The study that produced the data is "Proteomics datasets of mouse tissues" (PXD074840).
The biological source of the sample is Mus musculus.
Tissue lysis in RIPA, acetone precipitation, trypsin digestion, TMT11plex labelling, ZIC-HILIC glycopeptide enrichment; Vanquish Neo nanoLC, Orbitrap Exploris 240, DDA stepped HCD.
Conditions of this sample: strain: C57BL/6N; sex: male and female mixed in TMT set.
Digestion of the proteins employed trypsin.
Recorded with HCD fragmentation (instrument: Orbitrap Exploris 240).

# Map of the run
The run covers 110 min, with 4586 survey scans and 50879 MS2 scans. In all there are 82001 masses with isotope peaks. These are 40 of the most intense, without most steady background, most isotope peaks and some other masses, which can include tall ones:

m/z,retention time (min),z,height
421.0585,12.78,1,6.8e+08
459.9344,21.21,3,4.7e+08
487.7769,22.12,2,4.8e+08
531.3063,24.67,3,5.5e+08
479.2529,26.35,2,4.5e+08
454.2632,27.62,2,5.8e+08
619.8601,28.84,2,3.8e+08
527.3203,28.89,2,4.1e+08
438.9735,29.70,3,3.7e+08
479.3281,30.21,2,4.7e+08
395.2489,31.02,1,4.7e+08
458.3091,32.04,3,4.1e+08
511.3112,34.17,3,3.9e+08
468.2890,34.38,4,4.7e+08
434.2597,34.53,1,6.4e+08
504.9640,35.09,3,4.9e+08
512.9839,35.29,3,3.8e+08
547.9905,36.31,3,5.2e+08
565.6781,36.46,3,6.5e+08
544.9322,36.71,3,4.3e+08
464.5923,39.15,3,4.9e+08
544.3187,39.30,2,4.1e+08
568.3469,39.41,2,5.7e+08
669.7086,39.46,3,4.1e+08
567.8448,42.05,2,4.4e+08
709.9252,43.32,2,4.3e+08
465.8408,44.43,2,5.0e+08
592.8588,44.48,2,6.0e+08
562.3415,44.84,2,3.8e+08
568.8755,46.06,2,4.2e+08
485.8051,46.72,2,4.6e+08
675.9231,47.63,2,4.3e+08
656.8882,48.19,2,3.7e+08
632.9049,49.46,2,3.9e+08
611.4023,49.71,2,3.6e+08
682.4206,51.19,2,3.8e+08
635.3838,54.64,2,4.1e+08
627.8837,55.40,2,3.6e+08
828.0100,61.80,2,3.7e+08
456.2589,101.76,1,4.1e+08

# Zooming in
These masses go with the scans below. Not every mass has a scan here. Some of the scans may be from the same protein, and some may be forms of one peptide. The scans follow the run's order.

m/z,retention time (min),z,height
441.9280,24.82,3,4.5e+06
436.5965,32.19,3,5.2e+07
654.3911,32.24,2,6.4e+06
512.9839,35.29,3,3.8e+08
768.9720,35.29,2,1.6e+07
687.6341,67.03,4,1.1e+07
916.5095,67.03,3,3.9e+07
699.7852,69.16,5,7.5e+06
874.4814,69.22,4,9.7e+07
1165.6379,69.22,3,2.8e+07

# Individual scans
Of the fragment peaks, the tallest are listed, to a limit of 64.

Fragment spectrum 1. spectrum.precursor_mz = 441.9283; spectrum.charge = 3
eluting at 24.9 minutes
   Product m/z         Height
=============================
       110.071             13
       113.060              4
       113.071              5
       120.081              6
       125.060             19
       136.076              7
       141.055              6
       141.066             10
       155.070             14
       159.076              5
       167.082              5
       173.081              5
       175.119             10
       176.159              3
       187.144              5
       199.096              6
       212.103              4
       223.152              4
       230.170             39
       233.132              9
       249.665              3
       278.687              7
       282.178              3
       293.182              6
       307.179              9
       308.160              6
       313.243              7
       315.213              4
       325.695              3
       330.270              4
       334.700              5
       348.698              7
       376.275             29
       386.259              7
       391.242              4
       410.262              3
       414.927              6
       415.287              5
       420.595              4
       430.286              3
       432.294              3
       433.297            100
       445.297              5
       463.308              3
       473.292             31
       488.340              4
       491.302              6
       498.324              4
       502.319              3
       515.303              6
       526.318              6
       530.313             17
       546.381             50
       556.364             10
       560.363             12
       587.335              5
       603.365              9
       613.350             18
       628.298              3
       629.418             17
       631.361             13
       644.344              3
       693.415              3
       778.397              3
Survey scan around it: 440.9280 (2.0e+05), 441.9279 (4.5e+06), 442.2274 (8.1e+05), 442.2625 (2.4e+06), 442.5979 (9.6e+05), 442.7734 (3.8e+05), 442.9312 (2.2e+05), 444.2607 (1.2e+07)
Peak annotations: 141.066 -> internal GT-H2O | 159.076 -> internal GT | 230.170 -> intact tag | 307.179 -> b4-H2O²⁺ | 376.275 -> y1 | 415.287 -> y2-H2O | 420.595 -> prec-CH4SO³⁺ | 433.297 -> y2 | 445.297 -> a2 | 473.292 -> b2 | 502.319 -> a3 | 530.313 -> b3 | 546.381 -> y3 | 603.365 -> a4 | 613.350 -> b4-H2O | 629.418 -> y4-CH4SO | 631.361 -> b4 | 693.415 -> y4 | 778.397 -> b5
Suggested sequence: DK(+229.16)GTM(+15.99)LGK(+229.16)
Certainty: 0.99
Other contenders: n/a
Source protein: Carbamoyl-phosphate synthase [ammonia], mitochondrial (Cps1, Q8C196)

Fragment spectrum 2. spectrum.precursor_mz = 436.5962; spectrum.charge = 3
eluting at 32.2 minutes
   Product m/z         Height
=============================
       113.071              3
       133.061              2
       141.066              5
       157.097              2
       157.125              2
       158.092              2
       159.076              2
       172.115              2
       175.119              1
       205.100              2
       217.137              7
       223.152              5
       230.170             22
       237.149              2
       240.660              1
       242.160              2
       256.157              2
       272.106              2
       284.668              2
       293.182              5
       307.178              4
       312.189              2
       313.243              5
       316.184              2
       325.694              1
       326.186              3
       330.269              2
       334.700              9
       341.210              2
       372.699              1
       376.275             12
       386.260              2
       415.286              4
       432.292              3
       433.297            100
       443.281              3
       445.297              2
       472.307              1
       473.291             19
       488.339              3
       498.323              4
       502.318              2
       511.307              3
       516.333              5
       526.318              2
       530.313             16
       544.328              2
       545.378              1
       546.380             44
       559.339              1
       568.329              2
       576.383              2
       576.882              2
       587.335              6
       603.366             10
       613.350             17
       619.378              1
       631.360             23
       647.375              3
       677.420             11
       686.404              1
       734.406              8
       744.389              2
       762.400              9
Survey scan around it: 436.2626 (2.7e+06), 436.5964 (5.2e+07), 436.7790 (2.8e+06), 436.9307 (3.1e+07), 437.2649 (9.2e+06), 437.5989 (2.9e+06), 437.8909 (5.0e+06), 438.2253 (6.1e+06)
Compared with scan 1, the neutral mass is about 16.00 Da lighter. The peaks in common include that scan's b2, b3, b4, y1, y2 and y3. Shifted by that mass: that scan's b5 to 762.400, y4 to 677.420.
Peak annotations: 141.066 -> internal GT-H2O | 159.076 -> internal GT | 230.170 -> intact tag | 237.149 -> b2²⁺ | 307.178 -> b4-H2O²⁺ | 316.184 -> b4²⁺ | 372.699 -> b5-H2O²⁺ | 376.275 -> y1 | 415.286 -> y2-H2O | 433.297 -> y2 | 445.297 -> a2 | 473.291 -> b2 | 498.323 -> internal K(+229.16)GT-H2O | 502.318 -> a3 | 516.333 -> internal K(+229.16)GT | 530.313 -> b3 | 546.380 -> y3 | 603.366 -> a4 | 613.350 -> b4-H2O | 631.360 -> b4 | 647.375 -> internal K(+229.16)GTM | 677.420 -> y4 | 734.406 -> a5 | 744.389 -> b5-H2O | 762.400 -> b5
Suggested sequence: DK(+229.16)GTMLGK(+229.16)
Certainty: 0.99
Other contenders: n/a
Source protein: Carbamoyl-phosphate synthase [ammonia], mitochondrial (Cps1, Q8C196)

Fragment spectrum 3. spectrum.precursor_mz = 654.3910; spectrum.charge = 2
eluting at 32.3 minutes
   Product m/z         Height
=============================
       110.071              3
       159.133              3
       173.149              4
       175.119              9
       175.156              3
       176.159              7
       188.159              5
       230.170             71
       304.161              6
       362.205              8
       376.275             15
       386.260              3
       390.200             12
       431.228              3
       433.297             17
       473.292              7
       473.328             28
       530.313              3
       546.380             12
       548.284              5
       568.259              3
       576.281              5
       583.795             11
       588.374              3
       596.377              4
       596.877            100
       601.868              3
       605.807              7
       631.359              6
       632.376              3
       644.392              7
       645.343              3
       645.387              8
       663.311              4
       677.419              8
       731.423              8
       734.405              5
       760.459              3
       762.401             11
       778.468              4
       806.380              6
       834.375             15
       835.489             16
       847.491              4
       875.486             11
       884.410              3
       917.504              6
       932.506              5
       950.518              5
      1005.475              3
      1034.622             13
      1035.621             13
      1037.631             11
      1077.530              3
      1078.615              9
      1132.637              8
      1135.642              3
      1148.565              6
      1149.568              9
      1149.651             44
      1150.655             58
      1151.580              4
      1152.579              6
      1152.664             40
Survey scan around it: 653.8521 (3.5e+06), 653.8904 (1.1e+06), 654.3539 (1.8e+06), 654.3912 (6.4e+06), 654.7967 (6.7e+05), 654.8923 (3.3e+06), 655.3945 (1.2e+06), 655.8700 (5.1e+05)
The same neutral mass as scan 2, at another charge and at about the same time. Shared peaks include that scan's b2, b3, b4, b5, y1, y2, y3 and y4.
Peak annotations: 230.170 -> intact tag | 376.275 -> y1 | 433.297 -> y2 | 473.292 -> b2 | 530.313 -> b3 | 546.380 -> y3 | 596.877 -> y7²⁺ | 631.359 -> b4 | 645.387 -> prec-H2O²⁺ | 677.419 -> y4 | 734.405 -> a5 | 760.459 -> y5-H2O | 762.401 -> b5 | 778.468 -> y5 | 835.489 -> y6 | 847.491 -> a6 | 875.486 -> b6 | 932.506 -> b7
Suggested sequence: DK(+229.16)GTMLGK(+229.16)
Certainty: 0.99
Other contenders: n/a
Source protein: Carbamoyl-phosphate synthase [ammonia], mitochondrial (Cps1, Q8C196)

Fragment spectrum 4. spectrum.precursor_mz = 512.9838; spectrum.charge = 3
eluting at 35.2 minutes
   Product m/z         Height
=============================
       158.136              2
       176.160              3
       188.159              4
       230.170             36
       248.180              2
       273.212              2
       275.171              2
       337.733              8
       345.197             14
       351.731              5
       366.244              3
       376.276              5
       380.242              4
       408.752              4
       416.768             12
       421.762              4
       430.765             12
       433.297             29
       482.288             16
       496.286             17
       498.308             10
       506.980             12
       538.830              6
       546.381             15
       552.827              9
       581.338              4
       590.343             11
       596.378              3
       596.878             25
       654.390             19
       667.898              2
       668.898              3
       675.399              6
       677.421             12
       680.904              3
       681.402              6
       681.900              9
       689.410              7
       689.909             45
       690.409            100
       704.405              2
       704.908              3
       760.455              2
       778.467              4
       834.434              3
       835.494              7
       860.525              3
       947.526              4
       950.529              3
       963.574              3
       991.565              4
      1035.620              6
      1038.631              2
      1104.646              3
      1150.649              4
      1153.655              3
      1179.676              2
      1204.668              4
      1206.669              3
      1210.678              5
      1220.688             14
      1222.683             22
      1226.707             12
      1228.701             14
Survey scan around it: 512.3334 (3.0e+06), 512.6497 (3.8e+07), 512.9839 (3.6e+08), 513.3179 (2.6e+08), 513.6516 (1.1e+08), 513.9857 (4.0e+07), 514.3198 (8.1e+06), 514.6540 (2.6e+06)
Compared with scan 3, this peptide measures about 229.16 Da heavier. Recurring here: scan 3's y1, y2, y3, y4, y5, y6 and y7²⁺. Moved by the same mass: that scan's b4 to 860.525, b5 to 991.565, b6 to 1104.646.
Peak annotations: 230.170 -> intact tag | 345.197 -> b1 | 351.731 -> b2²⁺ | 376.276 -> y1 | 380.242 -> b3²⁺ | 421.762 -> b4-H2O²⁺ | 430.765 -> b4²⁺ | 433.297 -> y2 | 496.286 -> b5²⁺ | 506.980 -> prec-H2O³⁺ | 546.381 -> y3 | 552.827 -> b6²⁺ | 581.338 -> b7²⁺ | 596.878 -> y7²⁺ | 677.421 -> y4 | 760.455 -> y5-H2O | 778.467 -> y5 | 835.494 -> y6 | 860.525 -> b4 | 963.574 -> a5 | 991.565 -> b5 | 1104.646 -> b6
Suggested sequence: (+229.16)-DK(+229.16)GTMLGK(+229.16)
Certainty: 0.99
Other contenders: n/a
Source protein: Carbamoyl-phosphate synthase [ammonia], mitochondrial (Cps1, Q8C196)

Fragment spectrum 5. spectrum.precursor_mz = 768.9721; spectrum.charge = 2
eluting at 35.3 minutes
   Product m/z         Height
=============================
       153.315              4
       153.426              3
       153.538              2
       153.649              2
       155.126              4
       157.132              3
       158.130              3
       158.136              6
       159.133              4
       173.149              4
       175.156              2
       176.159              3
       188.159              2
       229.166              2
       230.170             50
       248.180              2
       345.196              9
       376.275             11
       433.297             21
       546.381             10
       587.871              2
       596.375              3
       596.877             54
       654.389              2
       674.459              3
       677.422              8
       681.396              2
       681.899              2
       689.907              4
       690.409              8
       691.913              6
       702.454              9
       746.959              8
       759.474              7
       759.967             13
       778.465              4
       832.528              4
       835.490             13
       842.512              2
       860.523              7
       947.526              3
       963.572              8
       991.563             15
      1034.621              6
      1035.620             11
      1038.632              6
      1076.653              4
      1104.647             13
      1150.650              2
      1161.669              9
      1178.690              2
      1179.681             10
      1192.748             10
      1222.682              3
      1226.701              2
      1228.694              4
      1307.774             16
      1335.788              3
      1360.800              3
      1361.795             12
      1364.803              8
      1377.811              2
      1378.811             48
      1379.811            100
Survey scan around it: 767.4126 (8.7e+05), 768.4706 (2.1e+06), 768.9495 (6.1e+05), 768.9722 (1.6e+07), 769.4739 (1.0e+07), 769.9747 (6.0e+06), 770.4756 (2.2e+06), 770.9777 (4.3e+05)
The same neutral mass as scan 4, at another charge and at about the same time. Recurring here: scan 4's b6, y1, y2, y3, y4, y5, y6 and y7²⁺.
Peak annotations: 230.170 -> intact tag | 345.196 -> b1 | 376.275 -> y1 | 433.297 -> y2 | 546.381 -> y3 | 587.871 -> y7-H2O²⁺ | 596.877 -> y7²⁺ | 674.459 -> a2 | 677.422 -> y4 | 702.454 -> b2 | 759.474 -> b3 | 759.967 -> prec-H2O²⁺ | 778.465 -> y5 | 832.528 -> a4 | 835.490 -> y6 | 842.512 -> b4-H2O | 860.523 -> b4 | 963.572 -> a5 | 991.563 -> b5 | 1076.653 -> a6 | 1104.647 -> b6 | 1161.669 -> b7 | 1192.748 -> y7
Suggested sequence: (+229.16)-DK(+229.16)GTMLGK(+229.16)
Certainty: 0.99
Other contenders: n/a
Source protein: Carbamoyl-phosphate synthase [ammonia], mitochondrial (Cps1, Q8C196)

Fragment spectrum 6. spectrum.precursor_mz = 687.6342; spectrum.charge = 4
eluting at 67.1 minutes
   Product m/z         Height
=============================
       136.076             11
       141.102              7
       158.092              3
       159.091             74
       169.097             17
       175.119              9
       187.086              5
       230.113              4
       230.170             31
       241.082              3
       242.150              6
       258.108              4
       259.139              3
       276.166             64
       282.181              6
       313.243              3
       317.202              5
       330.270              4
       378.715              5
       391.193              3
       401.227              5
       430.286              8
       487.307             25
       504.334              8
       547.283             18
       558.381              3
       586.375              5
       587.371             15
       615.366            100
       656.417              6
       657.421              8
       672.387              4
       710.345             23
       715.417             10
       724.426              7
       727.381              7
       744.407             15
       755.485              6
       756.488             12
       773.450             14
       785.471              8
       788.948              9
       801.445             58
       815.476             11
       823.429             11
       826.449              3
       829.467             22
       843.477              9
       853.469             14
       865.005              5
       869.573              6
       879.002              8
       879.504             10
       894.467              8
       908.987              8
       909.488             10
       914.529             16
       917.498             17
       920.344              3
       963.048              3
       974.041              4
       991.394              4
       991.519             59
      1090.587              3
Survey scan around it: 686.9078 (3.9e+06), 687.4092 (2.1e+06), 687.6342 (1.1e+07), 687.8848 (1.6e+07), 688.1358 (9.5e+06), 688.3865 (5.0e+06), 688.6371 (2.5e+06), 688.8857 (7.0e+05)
Peak annotations: 136.076 -> imm(Y) | 141.102 -> internal PA-CO | 158.092 -> y1-NH3 | 159.091 -> imm(W) | 169.097 -> internal PA | 175.119 -> y1 | 230.113 -> internal QE-CO | 230.170 -> intact tag | 242.150 -> internal LQ | 258.108 -> internal QE | 259.139 -> y2-NH3 | 276.166 -> y2 | 282.181 -> internal PAI | 317.202 -> b1 | 391.193 -> y3 | 430.286 -> b2 | 487.307 -> b3 | 547.283 -> y5 | 586.375 -> internal EK(+229.16)V | 587.371 -> a4 | 615.366 -> b4 | 710.345 -> y6 | 715.417 -> y11-H2O²⁺ | 724.426 -> y11²⁺ | 744.407 -> internal QEEK(+229.16) | 773.450 -> a5 | 788.948 -> y12²⁺ | 801.445 -> b5 | 823.429 -> y7 | 829.467 -> b10²⁺ | 853.469 -> y13²⁺ | 879.002 -> b11²⁺ | 879.504 -> b11²⁺ 13C | 894.467 -> y8 | 908.987 -> y14-NH3²⁺ | 909.488 -> y14-NH3²⁺ 13C | 914.529 -> b6 | 917.498 -> y14²⁺ | 963.048 -> b13²⁺ | 974.041 -> y15²⁺ | 991.519 -> y9 | 1090.587 -> y10
Suggested sequence: (+229.16)-SLGQWLQEEK(+229.16)VPAIYGVDTR
Certainty: 0.99
Other contenders: n/a
Source protein: Carbamoyl-phosphate synthase [ammonia], mitochondrial (Cps1, Q8C196)

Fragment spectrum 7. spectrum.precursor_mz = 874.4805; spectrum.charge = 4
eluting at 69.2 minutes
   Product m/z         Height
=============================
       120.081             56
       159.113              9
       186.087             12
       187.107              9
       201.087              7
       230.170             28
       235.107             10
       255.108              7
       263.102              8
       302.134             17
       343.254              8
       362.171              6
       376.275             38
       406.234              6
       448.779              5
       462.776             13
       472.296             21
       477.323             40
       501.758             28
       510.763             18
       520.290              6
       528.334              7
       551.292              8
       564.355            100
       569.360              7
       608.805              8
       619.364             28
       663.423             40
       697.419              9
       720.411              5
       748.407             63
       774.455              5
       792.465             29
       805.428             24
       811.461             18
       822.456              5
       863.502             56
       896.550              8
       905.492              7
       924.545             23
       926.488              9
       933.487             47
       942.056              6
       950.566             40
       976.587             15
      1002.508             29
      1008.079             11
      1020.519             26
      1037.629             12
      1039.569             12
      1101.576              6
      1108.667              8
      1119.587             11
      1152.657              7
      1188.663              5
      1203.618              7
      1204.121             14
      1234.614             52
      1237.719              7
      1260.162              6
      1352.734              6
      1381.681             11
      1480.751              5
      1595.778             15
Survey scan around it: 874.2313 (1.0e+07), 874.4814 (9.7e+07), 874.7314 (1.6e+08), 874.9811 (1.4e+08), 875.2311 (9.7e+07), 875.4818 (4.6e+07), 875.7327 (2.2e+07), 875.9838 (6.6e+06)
Peak annotations: 120.081 -> imm(F) | 159.113 -> internal SV-CO | 186.087 -> internal GQ | 187.107 -> internal SV | 201.087 -> internal AE | 230.170 -> intact tag | 235.107 -> internal DF-CO | 263.102 -> internal DF | 302.134 -> internal SVD | 343.254 -> b1 | 362.171 -> internal VDF | 376.275 -> y1 | 472.296 -> b2 | 477.323 -> y2 | 564.355 -> y3 | 569.360 -> internal PNK(+229.16) | 619.364 -> b3 | 663.423 -> y4 | 697.419 -> internal PNK(+229.16)Q | 720.411 -> a4 | 748.407 -> b4 | 774.455 -> y5-H2O | 792.465 -> y5 | 805.428 -> b5 | 811.461 -> internal PNK(+229.16)QN | 863.502 -> y6 | 905.492 -> a6 | 924.545 -> internal PNK(+229.16)QNL | 933.487 -> b6 | 942.056 -> y13-NH3²⁺ | 950.566 -> y13²⁺ | 976.587 -> y7 | 1002.508 -> b7-H2O | 1008.079 -> y14²⁺ | 1020.519 -> b7 | 1101.576 -> b8-H2O | 1119.587 -> b8 | 1188.663 -> y17²⁺ | 1203.618 -> b17²⁺ | 1204.121 -> b17²⁺ 13C | 1234.614 -> b9 | 1260.162 -> b18²⁺ | 1381.681 -> b10 | 1480.751 -> b11 | 1595.778 -> b12
Suggested sequence: (+229.16)-IEFEGQSVDFVDPNK(+229.16)QNLIAEVSTK(+229.16)
Certainty: 0.99
Other contenders: n/a
Source protein: Carbamoyl-phosphate synthase [ammonia], mitochondrial (Cps1, Q8C196)

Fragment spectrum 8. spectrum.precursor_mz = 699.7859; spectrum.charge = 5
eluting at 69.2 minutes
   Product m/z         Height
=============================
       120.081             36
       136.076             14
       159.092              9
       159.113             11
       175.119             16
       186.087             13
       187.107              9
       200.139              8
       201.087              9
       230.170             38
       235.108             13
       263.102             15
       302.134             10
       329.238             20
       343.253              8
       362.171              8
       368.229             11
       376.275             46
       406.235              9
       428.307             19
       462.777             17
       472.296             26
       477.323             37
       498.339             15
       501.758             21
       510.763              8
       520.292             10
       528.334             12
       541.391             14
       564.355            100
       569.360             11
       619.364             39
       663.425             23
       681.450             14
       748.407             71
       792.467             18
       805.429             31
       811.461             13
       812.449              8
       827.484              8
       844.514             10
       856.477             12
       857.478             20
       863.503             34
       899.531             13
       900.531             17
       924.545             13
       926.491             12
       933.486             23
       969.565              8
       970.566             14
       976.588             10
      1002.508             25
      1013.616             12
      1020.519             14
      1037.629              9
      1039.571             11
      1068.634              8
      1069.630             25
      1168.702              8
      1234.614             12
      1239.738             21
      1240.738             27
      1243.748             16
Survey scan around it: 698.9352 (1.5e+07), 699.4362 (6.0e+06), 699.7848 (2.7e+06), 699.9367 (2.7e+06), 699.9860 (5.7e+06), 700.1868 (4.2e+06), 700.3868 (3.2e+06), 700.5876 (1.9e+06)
Same neutral mass as scan 7, at another charge and at about the same time. Shared peaks include scan 7's b9, y1, y2, y3, y4, y5, y6 and y7.
Peak annotations: 120.081 -> imm(F) | 159.113 -> internal SV-CO | 186.087 -> internal GQ | 187.107 -> internal SV | 201.087 -> internal AE | 230.170 -> intact tag | 235.108 -> internal DF-CO | 263.102 -> internal DF | 302.134 -> internal SVD | 343.253 -> b1 | 362.171 -> internal VDF | 376.275 -> y1 | 472.296 -> b2 | 477.323 -> y2 | 564.355 -> y3 | 569.360 -> internal PNK(+229.16) | 619.364 -> b3 | 663.425 -> y4 | 748.407 -> b4 | 792.467 -> y5 | 805.429 -> b5 | 811.461 -> internal PNK(+229.16)QN | 863.503 -> y6 | 924.545 -> internal PNK(+229.16)QNL | 933.486 -> b6 | 976.588 -> y7 | 1002.508 -> b7-H2O | 1020.519 -> b7 | 1234.614 -> b9
Suggested sequence: (+229.16)-IEFEGQSVDFVDPNK(+229.16)QNLIAEVSTK(+229.16)
Certainty: 0.99
Other contenders: n/a
Source protein: Carbamoyl-phosphate synthase [ammonia], mitochondrial (Cps1, Q8C196)

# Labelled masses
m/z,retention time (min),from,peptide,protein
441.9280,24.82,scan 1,DK(+229.16)GTM(+15.99)LGK(+229.16),Cps1
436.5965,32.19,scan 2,DK(+229.16)GTMLGK(+229.16),Cps1
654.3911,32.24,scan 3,DK(+229.16)GTMLGK(+229.16),Cps1
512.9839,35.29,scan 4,(+229.16)-DK(+229.16)GTMLGK(+229.16),Cps1
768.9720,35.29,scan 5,(+229.16)-DK(+229.16)GTMLGK(+229.16),Cps1
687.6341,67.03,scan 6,(+229.16)-SLGQWLQEEK(+229.16)VPAIYGVDTR,Cps1
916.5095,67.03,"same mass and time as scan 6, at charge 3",(+229.16)-SLGQWLQEEK(+229.16)VPAIYGVDTR,Cps1
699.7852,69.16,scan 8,(+229.16)-IEFEGQSVDFVDPNK(+229.16)QNLIAEVSTK(+229.16),Cps1
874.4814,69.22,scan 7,(+229.16)-IEFEGQSVDFVDPNK(+229.16)QNLIAEVSTK(+229.16),Cps1
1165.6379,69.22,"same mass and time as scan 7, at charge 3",(+229.16)-IEFEGQSVDFVDPNK(+229.16)QNLIAEVSTK(+229.16),Cps1

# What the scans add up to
- Scans 1, 2, 3, 4, 5, 6, 7 and 8: 3 peptides of Carbamoyl-phosphate synthase [ammonia], mitochondrial (Cps1, Q8C196). These scans cover residues 148-167 and 175-207 of its 1500 residues.